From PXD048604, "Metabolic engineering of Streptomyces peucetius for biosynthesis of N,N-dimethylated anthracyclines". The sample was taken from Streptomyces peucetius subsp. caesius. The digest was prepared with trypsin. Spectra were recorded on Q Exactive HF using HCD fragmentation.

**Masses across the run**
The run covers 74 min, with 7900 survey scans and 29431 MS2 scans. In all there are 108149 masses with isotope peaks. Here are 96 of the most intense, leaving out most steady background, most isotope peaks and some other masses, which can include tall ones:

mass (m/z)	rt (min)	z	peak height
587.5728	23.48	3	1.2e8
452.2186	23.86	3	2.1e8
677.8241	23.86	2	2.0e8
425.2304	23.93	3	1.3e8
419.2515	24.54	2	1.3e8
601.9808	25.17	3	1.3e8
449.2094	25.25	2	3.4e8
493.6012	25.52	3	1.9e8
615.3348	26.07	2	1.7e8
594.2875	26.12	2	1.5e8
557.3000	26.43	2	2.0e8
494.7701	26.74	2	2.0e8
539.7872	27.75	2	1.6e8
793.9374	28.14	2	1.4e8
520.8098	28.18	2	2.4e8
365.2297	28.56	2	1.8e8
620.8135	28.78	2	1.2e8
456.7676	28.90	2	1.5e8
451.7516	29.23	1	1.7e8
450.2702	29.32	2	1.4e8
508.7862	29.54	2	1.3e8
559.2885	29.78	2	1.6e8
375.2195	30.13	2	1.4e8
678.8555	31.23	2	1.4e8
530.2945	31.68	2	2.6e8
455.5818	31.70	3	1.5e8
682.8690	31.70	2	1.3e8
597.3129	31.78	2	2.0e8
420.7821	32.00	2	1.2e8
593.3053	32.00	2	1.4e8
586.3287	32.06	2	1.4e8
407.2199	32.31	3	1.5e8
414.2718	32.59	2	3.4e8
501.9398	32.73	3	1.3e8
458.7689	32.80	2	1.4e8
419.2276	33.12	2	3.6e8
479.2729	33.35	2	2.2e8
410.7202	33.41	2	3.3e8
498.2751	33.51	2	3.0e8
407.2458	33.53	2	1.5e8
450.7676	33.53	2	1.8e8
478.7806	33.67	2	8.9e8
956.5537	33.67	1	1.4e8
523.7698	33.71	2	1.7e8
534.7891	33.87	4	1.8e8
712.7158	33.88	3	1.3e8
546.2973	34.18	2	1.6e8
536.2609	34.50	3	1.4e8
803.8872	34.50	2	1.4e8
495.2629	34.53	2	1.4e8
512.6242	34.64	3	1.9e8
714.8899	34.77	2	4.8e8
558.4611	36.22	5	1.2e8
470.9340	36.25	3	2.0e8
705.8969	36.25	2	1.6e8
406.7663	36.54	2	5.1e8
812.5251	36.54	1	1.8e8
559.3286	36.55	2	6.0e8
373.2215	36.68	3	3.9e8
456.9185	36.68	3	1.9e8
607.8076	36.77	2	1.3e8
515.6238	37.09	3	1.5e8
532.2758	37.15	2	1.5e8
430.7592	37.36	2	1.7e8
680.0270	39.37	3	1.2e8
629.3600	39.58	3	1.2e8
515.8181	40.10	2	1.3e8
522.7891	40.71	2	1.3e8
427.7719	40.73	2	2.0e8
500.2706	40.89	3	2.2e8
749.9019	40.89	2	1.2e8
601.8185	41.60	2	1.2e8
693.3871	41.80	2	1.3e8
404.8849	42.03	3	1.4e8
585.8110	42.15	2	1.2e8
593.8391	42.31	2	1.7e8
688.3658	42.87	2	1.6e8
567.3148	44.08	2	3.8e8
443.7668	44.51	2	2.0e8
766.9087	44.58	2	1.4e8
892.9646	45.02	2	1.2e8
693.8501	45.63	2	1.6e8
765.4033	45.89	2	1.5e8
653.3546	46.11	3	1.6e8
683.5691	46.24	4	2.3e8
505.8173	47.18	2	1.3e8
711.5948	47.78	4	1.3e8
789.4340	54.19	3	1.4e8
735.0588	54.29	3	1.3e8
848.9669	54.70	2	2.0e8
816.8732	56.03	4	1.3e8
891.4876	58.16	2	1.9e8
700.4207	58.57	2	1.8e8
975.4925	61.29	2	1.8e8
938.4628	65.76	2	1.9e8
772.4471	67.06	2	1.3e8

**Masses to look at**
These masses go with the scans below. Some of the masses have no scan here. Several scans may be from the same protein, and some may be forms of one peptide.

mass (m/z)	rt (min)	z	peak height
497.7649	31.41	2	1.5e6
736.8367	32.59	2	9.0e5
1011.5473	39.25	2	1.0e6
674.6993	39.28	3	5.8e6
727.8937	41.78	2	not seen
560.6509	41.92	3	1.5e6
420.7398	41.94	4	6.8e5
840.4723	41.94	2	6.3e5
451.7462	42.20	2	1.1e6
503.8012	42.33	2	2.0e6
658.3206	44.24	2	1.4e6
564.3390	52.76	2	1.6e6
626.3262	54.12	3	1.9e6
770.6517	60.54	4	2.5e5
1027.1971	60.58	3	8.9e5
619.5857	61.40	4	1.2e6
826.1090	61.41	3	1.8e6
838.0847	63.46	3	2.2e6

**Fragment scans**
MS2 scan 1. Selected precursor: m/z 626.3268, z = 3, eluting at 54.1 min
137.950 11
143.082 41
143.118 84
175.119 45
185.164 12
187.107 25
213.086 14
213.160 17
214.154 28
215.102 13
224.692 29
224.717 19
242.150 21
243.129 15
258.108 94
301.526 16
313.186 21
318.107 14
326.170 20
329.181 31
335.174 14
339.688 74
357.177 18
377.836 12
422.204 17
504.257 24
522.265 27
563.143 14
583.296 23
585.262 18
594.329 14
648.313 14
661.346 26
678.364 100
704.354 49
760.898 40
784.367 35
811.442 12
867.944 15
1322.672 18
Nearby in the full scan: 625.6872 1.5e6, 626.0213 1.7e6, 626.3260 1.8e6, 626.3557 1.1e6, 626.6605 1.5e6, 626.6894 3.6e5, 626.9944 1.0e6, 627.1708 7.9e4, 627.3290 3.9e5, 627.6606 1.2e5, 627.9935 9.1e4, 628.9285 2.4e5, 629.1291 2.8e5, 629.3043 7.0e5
Putative peptide: AADVILEGMLADPSYRR 90%
Annotation:
137.950 11 ?
143.082 41 b_2
143.118 84 ?
175.119 45 y_1
185.164 12 internal VI-CO
187.107 25 internal DV-CO
213.086 14 internal DP
213.160 17 internal VI
214.154 28 ?
215.102 13 internal DV
224.692 29 ?
224.717 19 ?
242.150 21 ?
243.129 15 ?
258.108 94 b_3
301.526 16 ?
313.186 21 ?
318.107 14 ?
326.170 20 ?
329.181 31 a_4
335.174 14 ?
339.688 74 y_5(2+)
357.177 18 b_4
377.836 12 ?
422.204 17 ?
504.257 24 internal PSYR
522.265 27 ?
563.143 14 ?
583.296 23 y_10(2+)
585.262 18 ?
594.329 14 ?
648.313 14 ?
661.346 26 y_5-NH3
678.364 100 y_5
704.354 49 y_12(2+)
760.898 40 y_13(2+)
784.367 35 ?
811.442 12 ?
867.944 15 y_15(2+)
1322.672 18 ?

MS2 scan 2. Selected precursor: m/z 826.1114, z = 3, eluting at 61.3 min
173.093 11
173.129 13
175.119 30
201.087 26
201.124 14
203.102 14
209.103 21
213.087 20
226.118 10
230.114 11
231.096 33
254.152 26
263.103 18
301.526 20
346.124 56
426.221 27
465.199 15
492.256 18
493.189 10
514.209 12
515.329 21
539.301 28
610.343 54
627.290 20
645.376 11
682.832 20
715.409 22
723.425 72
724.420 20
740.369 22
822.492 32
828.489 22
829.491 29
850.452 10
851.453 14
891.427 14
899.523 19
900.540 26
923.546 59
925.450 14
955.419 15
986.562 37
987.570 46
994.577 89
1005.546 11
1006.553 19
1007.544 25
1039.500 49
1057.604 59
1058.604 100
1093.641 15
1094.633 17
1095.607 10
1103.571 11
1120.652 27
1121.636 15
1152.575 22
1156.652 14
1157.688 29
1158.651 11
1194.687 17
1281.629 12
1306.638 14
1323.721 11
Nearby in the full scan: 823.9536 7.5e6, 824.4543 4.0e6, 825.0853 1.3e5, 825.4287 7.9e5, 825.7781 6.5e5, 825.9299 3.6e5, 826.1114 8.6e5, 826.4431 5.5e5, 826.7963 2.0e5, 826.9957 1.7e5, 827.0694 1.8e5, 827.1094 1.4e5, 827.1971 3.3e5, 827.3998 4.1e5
Putative peptide: SMTGHLLGGAGGIETVATVLALHNR at M+1 99%
Annotation:
173.093 11 ?
173.129 13 ?
175.119 30 y_1
201.087 26 ?
201.124 14 ?
203.102 14 ?
209.103 21 ?
213.087 20 ?
226.118 10 ?
230.114 11 ?
231.096 33 ?
254.152 26 ?
263.103 18 ?
301.526 20 ?
346.124 56 ?
426.221 27 y_3
465.199 15 ?
492.256 18 ?
493.189 10 ?
514.209 12 b_5
515.329 21 ?
539.301 28 y_4
610.343 54 y_5
627.290 20 b_6
645.376 11 ?
682.832 20 b_15-H2O(2+)
715.409 22 ?
723.425 72 y_6
724.420 20 ?
740.369 22 b_7
822.492 32 y_7
828.489 22 ?
829.491 29 ?
850.452 10 ?
851.453 14 ?
891.427 14 ?
899.523 19 ?
900.540 26 ?
923.546 59 y_8
925.450 14 b_10
955.419 15 ?
986.562 37 ?
987.570 46 ?
994.577 89 y_9
1005.546 11 ?
1006.553 19 ?
1007.544 25 ?
1039.500 49 b_12
1057.604 59 ?
1058.604 100 ?
1093.641 15 y_10
1094.633 17 ?
1095.607 10 ?
1103.571 11 ?
1120.652 27 ?
1121.636 15 ?
1152.575 22 b_13
1156.652 14 ?
1157.688 29 ?
1158.651 11 ?
1194.687 17 y_11
1281.629 12 b_14
1306.638 14 ?
1323.721 11 y_12

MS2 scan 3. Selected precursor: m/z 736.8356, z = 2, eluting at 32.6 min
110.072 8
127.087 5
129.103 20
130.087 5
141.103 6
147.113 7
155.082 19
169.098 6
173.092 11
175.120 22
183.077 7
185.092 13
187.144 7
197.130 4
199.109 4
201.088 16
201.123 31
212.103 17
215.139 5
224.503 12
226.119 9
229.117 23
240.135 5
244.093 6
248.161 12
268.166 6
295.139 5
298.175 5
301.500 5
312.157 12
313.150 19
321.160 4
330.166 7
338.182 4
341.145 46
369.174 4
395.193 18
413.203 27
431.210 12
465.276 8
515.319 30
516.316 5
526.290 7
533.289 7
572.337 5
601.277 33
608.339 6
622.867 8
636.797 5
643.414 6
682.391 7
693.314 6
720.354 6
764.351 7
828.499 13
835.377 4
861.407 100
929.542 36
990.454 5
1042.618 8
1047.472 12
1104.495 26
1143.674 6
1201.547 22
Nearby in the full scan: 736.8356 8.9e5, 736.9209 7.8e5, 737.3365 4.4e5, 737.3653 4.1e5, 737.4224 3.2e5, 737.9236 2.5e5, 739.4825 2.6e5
Putative peptide: EAAPGGEPAC(+57.02)MLNR 99%
Annotation:
110.072 8 ?
127.087 5 ?
129.103 20 ?
130.087 5 ?
141.103 6 ?
147.113 7 ?
155.082 19 ?
169.098 6 ?
173.092 11 a_2
175.120 22 y_1
183.077 7 b_2-H2O
185.092 13 ?
187.144 7 ?
197.130 4 ?
199.109 4 ?
201.088 16 b_2
201.123 31 ?
212.103 17 internal PGG
215.139 5 ?
224.503 12 ?
226.119 9 internal APG
229.117 23 ?
240.135 5 internal AAP
244.093 6 internal GGE
248.161 12 ?
268.166 6 ?
295.139 5 ?
298.175 5 ?
301.500 5 ?
312.157 12 ?
313.150 19 ?
321.160 4 ?
330.166 7 ?
338.182 4 ?
341.145 46 internal PGGE
369.174 4 b_4
395.193 18 ?
413.203 27 ?
431.210 12 y_7(2+)
465.276 8 ?
515.319 30 ?
516.316 5 ?
526.290 7 ?
533.289 7 y_4
572.337 5 ?
601.277 33 y_11(2+)
608.339 6 ?
622.867 8 ?
636.797 5 y_12(2+)
643.414 6 ?
682.391 7 ?
693.314 6 y_5
720.354 6 ?
764.351 7 y_6
828.499 13 ?
835.377 4 ?
861.407 100 y_7
929.542 36 ?
990.454 5 y_8
1042.618 8 ?
1047.472 12 y_9
1104.495 26 y_10
1143.674 6 ?
1201.547 22 y_11
Another precursor seems to contribute: DLTTITGQKPAVTK/2 at m/z 736.92, with 147.113 = y_1 | 229.117 = b_2 | 248.161 = y_2 | 330.166 = b_3 | 515.319 = y_5 | 643.414 = y_6 | 828.499 = y_8 | 929.542 = y_9 | 1143.674 = y_11

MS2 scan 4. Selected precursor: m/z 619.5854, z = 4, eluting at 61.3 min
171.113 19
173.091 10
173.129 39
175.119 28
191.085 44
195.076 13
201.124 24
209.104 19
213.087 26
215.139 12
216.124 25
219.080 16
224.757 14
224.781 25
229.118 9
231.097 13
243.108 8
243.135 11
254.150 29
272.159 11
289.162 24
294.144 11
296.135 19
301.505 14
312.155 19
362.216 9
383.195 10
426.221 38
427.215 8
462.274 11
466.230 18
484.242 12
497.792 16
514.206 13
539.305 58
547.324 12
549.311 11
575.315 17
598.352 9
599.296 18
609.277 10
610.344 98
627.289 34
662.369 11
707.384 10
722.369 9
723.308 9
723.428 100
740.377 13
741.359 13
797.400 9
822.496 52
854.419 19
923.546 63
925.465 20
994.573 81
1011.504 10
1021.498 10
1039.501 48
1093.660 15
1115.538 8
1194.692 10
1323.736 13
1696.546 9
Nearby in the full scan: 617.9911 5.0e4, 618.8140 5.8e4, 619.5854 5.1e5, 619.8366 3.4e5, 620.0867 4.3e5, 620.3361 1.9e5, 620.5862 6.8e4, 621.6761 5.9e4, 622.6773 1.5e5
Putative peptide: SMTGHLLGGAGGIETVATVLALHNR 99%
Annotation:
171.113 19 internal LG
173.091 10 internal AT
173.129 39 internal TV-CO
175.119 28 y_1
191.085 44 a_2
195.076 13 ?
201.124 24 internal TV
209.104 19 ?
213.087 26 internal ET-H2O
215.139 12 internal IE-CO
216.124 25 ?
219.080 16 b_2
224.757 14 ?
224.781 25 ?
229.118 9 ?
231.097 13 internal ET
243.108 8 internal GGAG
243.135 11 internal IE
254.150 29 internal TVA-H2O
272.159 11 internal TVA
289.162 24 y_2
294.144 11 ?
296.135 19 internal TGH
301.505 14 ?
312.155 19 ?
362.216 9 y_6(2+)
383.195 10 ?
426.221 38 y_3
427.215 8 ?
462.274 11 y_8(2+)
466.230 18 ?
484.242 12 ?
497.792 16 y_9(2+)
514.206 13 b_5
539.305 58 y_4
547.324 12 y_10(2+)
549.311 11 ?
575.315 17 ?
598.352 9 ?
599.296 18 a_6
609.277 10 b_6-H2O
610.344 98 y_5
627.289 34 b_6
662.369 11 y_12(2+)
707.384 10 ?
722.369 9 b_7-H2O
723.308 9 ?
723.428 100 y_6
740.377 13 b_7
741.359 13 ?
797.400 9 b_8
822.496 52 y_7
854.419 19 b_9
923.546 63 y_8
925.465 20 b_10
994.573 81 y_9
1011.504 10 a_12
1021.498 10 b_12-H2O
1039.501 48 b_12
1093.660 15 y_10
1115.538 8 ?
1194.692 10 y_11
1323.736 13 y_12
1696.546 9 ?

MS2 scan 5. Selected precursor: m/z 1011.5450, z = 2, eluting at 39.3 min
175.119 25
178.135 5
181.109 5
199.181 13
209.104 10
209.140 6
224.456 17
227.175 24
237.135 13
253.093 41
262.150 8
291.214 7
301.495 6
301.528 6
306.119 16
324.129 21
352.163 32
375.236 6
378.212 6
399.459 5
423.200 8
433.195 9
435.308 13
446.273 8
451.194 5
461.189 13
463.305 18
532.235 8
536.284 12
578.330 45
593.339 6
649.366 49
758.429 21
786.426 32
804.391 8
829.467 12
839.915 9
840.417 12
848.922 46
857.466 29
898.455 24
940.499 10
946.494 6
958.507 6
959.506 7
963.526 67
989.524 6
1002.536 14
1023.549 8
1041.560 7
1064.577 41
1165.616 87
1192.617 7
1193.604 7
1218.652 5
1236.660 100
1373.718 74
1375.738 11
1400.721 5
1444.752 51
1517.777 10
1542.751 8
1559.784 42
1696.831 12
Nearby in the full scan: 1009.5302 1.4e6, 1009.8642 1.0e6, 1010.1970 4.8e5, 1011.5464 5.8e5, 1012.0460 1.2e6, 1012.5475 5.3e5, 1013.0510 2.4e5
Putative peptide: ILVHDAHATTPTTAFALSR 99%
Annotation:
175.119 25 y_1
178.135 5 ?
181.109 5 internal AH-CO
199.181 13 a_2
209.104 10 internal AH
209.140 6 internal VH-CO
224.456 17 ?
227.175 24 b_2
237.135 13 internal VH
253.093 41 internal HD
262.150 8 y_2
291.214 7 ?
301.495 6 ?
301.528 6 ?
306.119 16 ?
324.129 21 internal HDA
352.163 32 internal VHD
375.236 6 y_3
378.212 6 ?
399.459 5 ?
423.200 8 internal VHDA
433.195 9 ?
435.308 13 a_4
446.273 8 y_4
451.194 5 ?
461.189 13 internal HDAH
463.305 18 b_4
532.235 8 ?
536.284 12 ?
578.330 45 b_5
593.339 6 y_5
649.366 49 b_6
758.429 21 a_7
786.426 32 b_7
804.391 8 ?
829.467 12 a_8
839.915 9 y_16-H2O(2+)
840.417 12 y_16-NH3(2+)
848.922 46 y_16(2+)
857.466 29 b_8
898.455 24 y_17(2+)
940.499 10 b_9-H2O
946.494 6 y_9-NH3
958.507 6 b_9
959.506 7 b_9 M+1
963.526 67 y_9
989.524 6 ?
1002.536 14 p-H2O(2+)
1023.549 8 ?
1041.560 7 b_10-H2O
1064.577 41 y_10
1165.616 87 y_11
1192.617 7 ?
1193.604 7 ?
1218.652 5 y_12-H2O
1236.660 100 y_12
1373.718 74 y_13
1375.738 11 ?
1400.721 5 ?
1444.752 51 y_14
1517.777 10 ?
1542.751 8 y_15-NH3
1559.784 42 y_15
1696.831 12 y_16

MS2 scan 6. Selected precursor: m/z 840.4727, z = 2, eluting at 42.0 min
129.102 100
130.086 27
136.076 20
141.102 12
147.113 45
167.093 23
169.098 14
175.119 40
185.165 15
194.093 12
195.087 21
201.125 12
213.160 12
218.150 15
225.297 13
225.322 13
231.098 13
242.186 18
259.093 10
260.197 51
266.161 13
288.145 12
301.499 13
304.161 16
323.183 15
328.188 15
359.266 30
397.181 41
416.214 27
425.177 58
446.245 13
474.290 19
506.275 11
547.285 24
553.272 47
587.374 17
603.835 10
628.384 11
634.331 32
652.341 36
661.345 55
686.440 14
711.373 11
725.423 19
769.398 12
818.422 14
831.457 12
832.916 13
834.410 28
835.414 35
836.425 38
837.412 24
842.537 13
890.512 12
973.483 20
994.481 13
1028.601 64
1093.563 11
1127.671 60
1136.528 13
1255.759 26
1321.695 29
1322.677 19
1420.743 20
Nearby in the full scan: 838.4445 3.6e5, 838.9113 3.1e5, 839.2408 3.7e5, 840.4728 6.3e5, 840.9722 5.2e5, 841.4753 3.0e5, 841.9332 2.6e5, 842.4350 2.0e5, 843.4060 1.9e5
Putative peptide: TEGHKVGEGVVLDVLK 99%
Protein: Isoprenyl transferase (OGH68_11390, A0ABY6I7S5)
Annotation:
129.102 100 y_1-H2O
130.086 27 y_1-NH3
136.076 20 ?
141.102 12 ?
147.113 45 y_1
167.093 23 internal GH-CO
169.098 14 ?
175.119 40 ?
185.165 15 internal VL-CO
194.093 12 ?
195.087 21 internal GH
201.125 12 ?
213.160 12 internal VL
218.150 15 ?
225.297 13 ?
225.322 13 ?
231.098 13 b_2
242.186 18 y_2-H2O
259.093 10 ?
260.197 51 y_2
266.161 13 internal HK
288.145 12 ?
301.499 13 ?
304.161 16 ?
323.183 15 internal GHK
328.188 15 internal VLD
359.266 30 y_3
397.181 41 a_4
416.214 27 ?
425.177 58 b_4
446.245 13 ?
474.290 19 y_4
506.275 11 ?
547.285 24 b_11(2+)
553.272 47 b_5
587.374 17 y_5
603.835 10 b_12(2+)
628.384 11 y_12(2+)
634.331 32 b_6-H2O
652.341 36 b_6
661.345 55 b_13(2+)
686.440 14 y_6
711.373 11 ?
725.423 19 y_14(2+)
769.398 12 ?
818.422 14 ?
831.457 12 p-H2O(2+)
832.916 13 ?
834.410 28 ?
835.414 35 ?
836.425 38 ?
837.412 24 ?
842.537 13 y_8
890.512 12 ?
973.483 20 ?
994.481 13 b_10
1028.601 64 y_10
1093.563 11 b_11
1127.671 60 y_11
1136.528 13 ?
1255.759 26 y_12
1321.695 29 ?
1322.677 19 ?
1420.743 20 b_14

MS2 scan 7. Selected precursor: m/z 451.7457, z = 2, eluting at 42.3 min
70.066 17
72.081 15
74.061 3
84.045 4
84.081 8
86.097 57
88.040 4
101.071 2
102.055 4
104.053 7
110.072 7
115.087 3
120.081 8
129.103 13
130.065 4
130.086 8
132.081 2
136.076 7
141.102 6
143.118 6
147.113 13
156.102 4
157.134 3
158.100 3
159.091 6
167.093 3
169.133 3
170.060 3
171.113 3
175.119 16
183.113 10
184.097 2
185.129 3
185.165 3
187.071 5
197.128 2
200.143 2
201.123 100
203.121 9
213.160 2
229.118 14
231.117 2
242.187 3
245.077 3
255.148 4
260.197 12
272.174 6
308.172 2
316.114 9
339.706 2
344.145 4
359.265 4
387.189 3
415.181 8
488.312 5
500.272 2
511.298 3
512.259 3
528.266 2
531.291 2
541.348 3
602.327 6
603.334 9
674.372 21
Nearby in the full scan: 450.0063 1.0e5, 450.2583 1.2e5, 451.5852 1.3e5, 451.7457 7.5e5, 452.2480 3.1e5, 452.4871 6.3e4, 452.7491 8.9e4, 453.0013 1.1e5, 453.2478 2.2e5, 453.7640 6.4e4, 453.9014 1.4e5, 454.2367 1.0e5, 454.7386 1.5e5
Putative peptide: DLADEVLK 99%
Protein: DUF2092 domain-containing protein (OGH68_21315, A0ABY6I9S5)
Annotation:
70.066 17 ?
72.081 15 Imm-V
74.061 3 ?
84.045 4 Imm-E-H2O
84.081 8 Imm-K-NH3
86.097 57 Imm-L/I
88.040 4 a_1
101.071 2 ?
102.055 4 Imm-E
104.053 7 ?
110.072 7 ?
115.087 3 ?
120.081 8 ?
129.103 13 y_1-H2O
130.065 4 ?
130.086 8 y_1-NH3
132.081 2 ?
136.076 7 ?
141.102 6 ?
143.118 6 ?
147.113 13 y_1
156.102 4 ?
157.134 3 internal LA-CO
158.100 3 ?
159.091 6 ?
167.093 3 ?
169.133 3 ?
170.060 3 ?
171.113 3 ?
175.119 16 ?
183.113 10 ?
184.097 2 ?
185.129 3 internal LA
185.165 3 internal VL-CO
187.071 5 internal AD
197.128 2 ?
200.143 2 ?
201.123 100 a_2
203.121 9 ?
213.160 2 internal VL
229.118 14 b_2
231.117 2 ?
242.187 3 y_2-H2O
245.077 3 internal DE
255.148 4 ?
260.197 12 y_2
272.174 6 ?
308.172 2 ?
316.114 9 internal ADE
339.706 2 ?
344.145 4 internal DEV
359.265 4 y_3
387.189 3 a_4
415.181 8 b_4
488.312 5 y_4
500.272 2 ?
511.298 3 ?
512.259 3 ?
528.266 2 ?
531.291 2 ?
541.348 3 ?
602.327 6 ?
603.334 9 y_5
674.372 21 y_6

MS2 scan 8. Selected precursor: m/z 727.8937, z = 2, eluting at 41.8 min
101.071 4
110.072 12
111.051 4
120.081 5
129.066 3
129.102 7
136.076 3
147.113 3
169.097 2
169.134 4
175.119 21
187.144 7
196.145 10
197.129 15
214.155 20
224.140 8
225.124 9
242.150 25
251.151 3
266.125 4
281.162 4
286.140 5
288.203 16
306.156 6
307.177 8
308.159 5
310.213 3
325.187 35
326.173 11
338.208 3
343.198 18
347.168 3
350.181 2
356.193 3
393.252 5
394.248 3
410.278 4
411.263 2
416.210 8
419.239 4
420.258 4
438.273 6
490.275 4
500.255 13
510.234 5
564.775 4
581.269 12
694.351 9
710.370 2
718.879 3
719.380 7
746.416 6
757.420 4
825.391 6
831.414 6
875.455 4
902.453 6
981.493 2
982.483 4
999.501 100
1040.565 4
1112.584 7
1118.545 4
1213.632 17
Putative peptide: QLTIPAHLAYGDR 99%
Annotation:
101.071 4 a_1
110.072 12 Imm-H
111.051 4 ?
120.081 5 ?
129.066 3 ?
129.102 7 ?
136.076 3 Imm-Y
147.113 3 ?
169.097 2 internal PA
169.134 4 ?
175.119 21 y_1
187.144 7 ?
196.145 10 ?
197.129 15 ?
214.155 20 a_2
224.140 8 b_2-H2O
225.124 9 b_2-NH3
242.150 25 b_2
251.151 3 internal HL
266.125 4 ?
281.162 4 ?
286.140 5 ?
288.203 16 ?
306.156 6 internal PAH
307.177 8 ?
308.159 5 ?
310.213 3 ?
325.187 35 b_3-H2O
326.173 11 b_3-NH3
338.208 3 ?
343.198 18 b_3
347.168 3 y_3
350.181 2 ?
356.193 3 ?
393.252 5 ?
394.248 3 ?
410.278 4 ?
411.263 2 ?
416.210 8 y_7(2+)
419.239 4 internal IPAH
420.258 4 ?
438.273 6 b_4-H2O
490.275 4 internal PAHLA
500.255 13 y_9(2+)
510.234 5 y_4
564.775 4 ?
581.269 12 y_5
694.351 9 y_6
710.370 2 ?
718.879 3 ?
719.380 7 p-NH3(2+)
746.416 6 ?
757.420 4 ?
825.391 6 ?
831.414 6 y_7
875.455 4 ?
902.453 6 y_8
981.493 2 y_9-H2O
982.483 4 y_9-NH3
999.501 100 y_9
1040.565 4 ?
1112.584 7 y_10
1118.545 4 ?
1213.632 17 y_11

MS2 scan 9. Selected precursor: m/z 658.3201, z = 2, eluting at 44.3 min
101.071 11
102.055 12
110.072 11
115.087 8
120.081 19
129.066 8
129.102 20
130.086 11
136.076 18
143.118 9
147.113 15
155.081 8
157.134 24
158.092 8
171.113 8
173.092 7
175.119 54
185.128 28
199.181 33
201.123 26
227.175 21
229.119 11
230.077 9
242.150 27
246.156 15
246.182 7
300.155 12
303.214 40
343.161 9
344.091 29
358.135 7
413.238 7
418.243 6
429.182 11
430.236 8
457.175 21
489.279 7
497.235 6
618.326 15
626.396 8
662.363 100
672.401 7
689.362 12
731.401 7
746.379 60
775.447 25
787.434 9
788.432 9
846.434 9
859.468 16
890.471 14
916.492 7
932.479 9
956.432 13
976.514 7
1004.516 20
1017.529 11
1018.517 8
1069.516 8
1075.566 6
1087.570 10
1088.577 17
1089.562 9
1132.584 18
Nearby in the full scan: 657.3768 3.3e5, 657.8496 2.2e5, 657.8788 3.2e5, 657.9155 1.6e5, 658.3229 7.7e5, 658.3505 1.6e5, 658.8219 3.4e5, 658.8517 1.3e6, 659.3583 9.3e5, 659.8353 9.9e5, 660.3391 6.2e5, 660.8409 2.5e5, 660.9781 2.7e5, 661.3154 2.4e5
Putative peptide: C(+39.99)AELLGAEADKR 70% / none of these 30%
Annotation:
101.071 11 ?
102.055 12 Imm-E
110.072 11 ?
115.087 8 ?
120.081 19 ?
129.066 8 ?
129.102 20 ?
130.086 11 ?
136.076 18 ?
143.118 9 ?
147.113 15 ?
155.081 8 ?
157.134 24 ?
158.092 8 y_1-NH3
171.113 8 ?
173.092 7 ?
175.119 54 y_1
185.128 28 ?
199.181 33 ?
201.123 26 ?
227.175 21 ?
229.119 11 ?
230.077 9 ?
242.150 27 internal LGA
246.156 15 ?
246.182 7 ?
300.155 12 ?
303.214 40 y_2
343.161 9 ?
344.091 29 b_3
358.135 7 ?
413.238 7 internal ELLG
418.243 6 y_3
429.182 11 a_4
430.236 8 y_8(2+)
457.175 21 b_4
489.279 7 y_4
497.235 6 ?
618.326 15 y_5
626.396 8 ?
662.363 100 ?
672.401 7 ?
689.362 12 y_6
731.401 7 ?
746.379 60 y_7
775.447 25 ?
787.434 9 ?
788.432 9 ?
846.434 9 ?
859.468 16 y_8
890.471 14 ?
916.492 7 ?
932.479 9 ?
956.432 13 ?
976.514 7 ?
1004.516 20 ?
1017.529 11 ?
1018.517 8 ?
1069.516 8 ?
1075.566 6 ?
1087.570 10 ?
1088.577 17 ?
1089.562 9 ?
1132.584 18 ?

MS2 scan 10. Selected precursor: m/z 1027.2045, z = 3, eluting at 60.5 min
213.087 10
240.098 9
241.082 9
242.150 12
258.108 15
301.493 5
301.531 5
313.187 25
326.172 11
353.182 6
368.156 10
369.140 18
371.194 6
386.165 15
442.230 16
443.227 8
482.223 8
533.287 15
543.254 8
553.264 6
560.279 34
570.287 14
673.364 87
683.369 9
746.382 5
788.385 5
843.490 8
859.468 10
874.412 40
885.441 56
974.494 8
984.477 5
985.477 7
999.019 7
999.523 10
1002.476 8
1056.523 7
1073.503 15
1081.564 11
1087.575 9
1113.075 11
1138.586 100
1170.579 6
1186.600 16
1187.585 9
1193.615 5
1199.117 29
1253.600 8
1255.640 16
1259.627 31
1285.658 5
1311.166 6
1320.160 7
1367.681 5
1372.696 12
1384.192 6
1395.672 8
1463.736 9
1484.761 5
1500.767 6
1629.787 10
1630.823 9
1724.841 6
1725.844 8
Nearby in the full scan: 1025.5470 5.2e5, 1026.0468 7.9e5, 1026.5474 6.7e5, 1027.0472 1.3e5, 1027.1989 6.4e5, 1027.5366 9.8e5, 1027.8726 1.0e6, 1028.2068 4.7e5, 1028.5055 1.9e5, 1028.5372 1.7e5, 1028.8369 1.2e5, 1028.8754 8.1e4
Putative peptide: ALQEQLGDLDLTRYPLDGPVPDIPSSNR 90%
Annotation:
213.087 10 internal PD
240.098 9 internal QE-H2O
241.082 9 ?
242.150 12 internal LQ
258.108 15 internal QE
301.493 5 ?
301.531 5 ?
313.187 25 b_3
326.172 11 internal PLD
353.182 6 internal LQE-H2O
368.156 10 internal QEQ-H2O
369.140 18 ?
371.194 6 internal LQE
386.165 15 internal QEQ
442.230 16 b_4
443.227 8 y_8(2+)
482.223 8 ?
533.287 15 ?
543.254 8 y_5-NH3
553.264 6 b_5-NH3
560.279 34 y_5
570.287 14 b_5
673.364 87 y_6
683.369 9 b_6
746.382 5 ?
788.385 5 y_7
843.490 8 ?
859.468 10 ?
874.412 40 ?
885.441 56 y_8
974.494 8 ?
984.477 5 ?
985.477 7 ?
999.019 7 y_18(2+)
999.523 10 y_18(2+) M+1
1002.476 8 ?
1056.523 7 y_19(2+)
1073.503 15 ?
1081.564 11 y_10
1087.575 9 ?
1113.075 11 y_20(2+)
1138.586 100 y_11
1170.579 6 y_21(2+)
1186.600 16 ?
1187.585 9 ?
1193.615 5 ?
1199.117 29 y_22(2+)
1253.600 8 y_12
1255.640 16 y_23(2+)
1259.627 31 ?
1285.658 5 ?
1311.166 6 y_24-NH3(2+)
1320.160 7 ?
1367.681 5 ?
1372.696 12 ?
1384.192 6 y_25(2+)
1395.672 8 ?
1463.736 9 y_14
1484.761 5 ?
1500.767 6 ?
1629.787 10 ?
1630.823 9 ?
1724.841 6 ?
1725.844 8 ?

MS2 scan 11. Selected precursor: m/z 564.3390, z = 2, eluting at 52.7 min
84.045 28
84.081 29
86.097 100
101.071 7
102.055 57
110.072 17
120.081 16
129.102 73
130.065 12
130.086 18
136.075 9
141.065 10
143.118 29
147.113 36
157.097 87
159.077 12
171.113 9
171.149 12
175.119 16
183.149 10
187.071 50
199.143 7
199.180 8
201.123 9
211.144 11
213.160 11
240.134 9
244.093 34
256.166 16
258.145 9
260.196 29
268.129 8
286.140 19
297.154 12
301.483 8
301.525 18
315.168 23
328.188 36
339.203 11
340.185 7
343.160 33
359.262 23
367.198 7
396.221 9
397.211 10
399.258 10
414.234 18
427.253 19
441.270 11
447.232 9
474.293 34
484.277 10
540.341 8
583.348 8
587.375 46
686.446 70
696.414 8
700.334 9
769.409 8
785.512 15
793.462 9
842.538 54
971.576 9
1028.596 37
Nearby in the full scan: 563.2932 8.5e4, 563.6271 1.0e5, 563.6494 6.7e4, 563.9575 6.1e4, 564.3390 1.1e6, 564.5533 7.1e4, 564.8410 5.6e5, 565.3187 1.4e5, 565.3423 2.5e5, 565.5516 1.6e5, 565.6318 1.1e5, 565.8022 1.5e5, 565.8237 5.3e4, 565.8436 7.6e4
Compared with scan 6, this peptide measures about 552.27 Da lighter. Shared peaks include that scan's y_1, y_2, y_3, y_4, y_5, y_6, y_8 and y_10.
Putative peptide: VGEGVVLDVLK 99%
Protein: Isoprenyl transferase (OGH68_11390, A0ABY6I7S5)
Annotation:
84.045 28 Imm-E-H2O
84.081 29 Imm-K-NH3
86.097 100 Imm-L/I
101.071 7 ?
102.055 57 Imm-E
110.072 17 ?
120.081 16 ?
129.102 73 a_2
130.065 12 ?
130.086 18 y_1-NH3
136.075 9 ?
141.065 10 ?
143.118 29 ?
147.113 36 y_1
157.097 87 b_2
159.077 12 internal GE-CO
171.113 9 ?
171.149 12 internal VV-CO
175.119 16 ?
183.149 10 ?
187.071 50 internal GE
199.143 7 internal VV
199.180 8 ?
201.123 9 ?
211.144 11 ?
213.160 11 internal VL
240.134 9 ?
244.093 34 internal GEG
256.166 16 internal GVV
258.145 9 a_3
260.196 29 y_2
268.129 8 b_3-H2O
286.140 19 b_3
297.154 12 ?
301.483 8 ?
301.525 18 ?
315.168 23 a_4
328.188 36 internal VLD
339.203 11 ?
340.185 7 ?
343.160 33 b_4
359.262 23 y_3
367.198 7 ?
396.221 9 ?
397.211 10 ?
399.258 10 ?
414.234 18 ?
427.253 19 internal VVLD
441.270 11 internal LDVL
447.232 9 ?
474.293 34 y_4
484.277 10 ?
540.341 8 ?
583.348 8 ?
587.375 46 y_5
686.446 70 y_6
696.414 8 ?
700.334 9 ?
769.409 8 b_8
785.512 15 y_7
793.462 9 ?
842.538 54 y_8
971.576 9 y_9
1028.596 37 y_10

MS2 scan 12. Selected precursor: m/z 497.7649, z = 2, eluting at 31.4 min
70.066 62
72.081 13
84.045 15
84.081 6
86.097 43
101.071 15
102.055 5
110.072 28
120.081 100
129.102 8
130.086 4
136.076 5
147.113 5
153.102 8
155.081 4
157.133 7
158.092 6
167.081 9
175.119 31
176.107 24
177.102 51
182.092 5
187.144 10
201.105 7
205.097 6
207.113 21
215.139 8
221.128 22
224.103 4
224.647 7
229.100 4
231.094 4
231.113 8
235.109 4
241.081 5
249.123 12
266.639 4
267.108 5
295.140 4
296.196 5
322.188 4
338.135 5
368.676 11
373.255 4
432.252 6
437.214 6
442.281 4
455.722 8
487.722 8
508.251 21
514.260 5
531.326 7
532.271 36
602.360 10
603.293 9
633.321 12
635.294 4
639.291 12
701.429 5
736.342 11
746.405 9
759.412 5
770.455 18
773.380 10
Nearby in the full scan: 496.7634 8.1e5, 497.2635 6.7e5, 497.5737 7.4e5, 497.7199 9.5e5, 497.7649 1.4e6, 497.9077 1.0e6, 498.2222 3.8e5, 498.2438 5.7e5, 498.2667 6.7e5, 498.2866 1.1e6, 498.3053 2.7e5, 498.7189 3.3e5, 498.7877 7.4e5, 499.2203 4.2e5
Putative peptide: FTLTPSSGGK 90%
Protein: DUF2092 domain-containing protein (OGH68_21315, A0ABY6I9S5)
Annotation:
70.066 62 Imm-P
72.081 13 ?
84.045 15 ?
84.081 6 Imm-K-NH3
86.097 43 Imm-L/I
101.071 15 ?
102.055 5 ?
110.072 28 ?
120.081 100 Imm-F
129.102 8 y_1-H2O
130.086 4 y_1-NH3
136.076 5 ?
147.113 5 y_1
153.102 8 ?
155.081 4 ?
157.133 7 ?
158.092 6 ?
167.081 9 ?
175.119 31 ?
176.107 24 ?
177.102 51 ?
182.092 5 ?
187.144 10 internal TL-CO
201.105 7 ?
205.097 6 ?
207.113 21 ?
215.139 8 internal TL
221.128 22 a_2
224.103 4 ?
224.647 7 ?
229.100 4 ?
231.094 4 ?
231.113 8 b_2-H2O
235.109 4 ?
241.081 5 ?
249.123 12 b_2
266.639 4 y_6(2+)
267.108 5 ?
295.140 4 ?
296.196 5 ?
322.188 4 ?
338.135 5 ?
368.676 11 ?
373.255 4 ?
432.252 6 ?
437.214 6 ?
442.281 4 ?
455.722 8 ?
487.722 8 ?
508.251 21 ?
514.260 5 y_6-H2O
531.326 7 ?
532.271 36 y_6
602.360 10 ?
603.293 9 ?
633.321 12 y_7
635.294 4 ?
639.291 12 ?
701.429 5 ?
736.342 11 ?
746.405 9 y_8
759.412 5 ?
770.455 18 ?
773.380 10 b_8-H2O

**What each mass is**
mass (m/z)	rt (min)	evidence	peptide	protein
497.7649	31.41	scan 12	FTLTPSSGGK	DUF2092 domain-containing protein (A0ABY6I9S5)
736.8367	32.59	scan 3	EAAPGGEPAC(+57.02)MLNR	-
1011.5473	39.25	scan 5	ILVHDAHATTPTTAFALSR	-
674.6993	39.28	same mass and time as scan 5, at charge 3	ILVHDAHATTPTTAFALSR	-
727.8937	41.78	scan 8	QLTIPAHLAYGDR	-
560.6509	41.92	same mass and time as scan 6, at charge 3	TEGHKVGEGVVLDVLK	Isoprenyl transferase (A0ABY6I7S5)
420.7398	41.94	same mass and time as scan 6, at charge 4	TEGHKVGEGVVLDVLK	Isoprenyl transferase (A0ABY6I7S5)
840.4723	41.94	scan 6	TEGHKVGEGVVLDVLK	Isoprenyl transferase (A0ABY6I7S5)
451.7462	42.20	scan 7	DLADEVLK	DUF2092 domain-containing protein (A0ABY6I9S5)
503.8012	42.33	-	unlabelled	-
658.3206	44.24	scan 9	C(+39.99)AELLGAEADKR (uncertain)	-
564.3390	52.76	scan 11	VGEGVVLDVLK	Isoprenyl transferase (A0ABY6I7S5)
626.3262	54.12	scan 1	AADVILEGMLADPSYRR	-
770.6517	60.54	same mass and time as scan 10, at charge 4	ALQEQLGDLDLTRYPLDGPVPDIPSSNR	-
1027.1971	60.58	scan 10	ALQEQLGDLDLTRYPLDGPVPDIPSSNR	-
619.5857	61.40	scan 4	SMTGHLLGGAGGIETVATVLALHNR	-
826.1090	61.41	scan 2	SMTGHLLGGAGGIETVATVLALHNR at M+1	-
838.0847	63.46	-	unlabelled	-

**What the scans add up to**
- Scans 6 and 11: 2 peptides of Isoprenyl transferase (OGH68_11390, A0ABY6I7S5). These scans cover residues 57-72 of its 281 residues.
- Scans 7 and 12: 2 peptides of DUF2092 domain-containing protein (OGH68_21315, A0ABY6I9S5). These scans cover residues 195-202 and 254-263 of its 410 residues.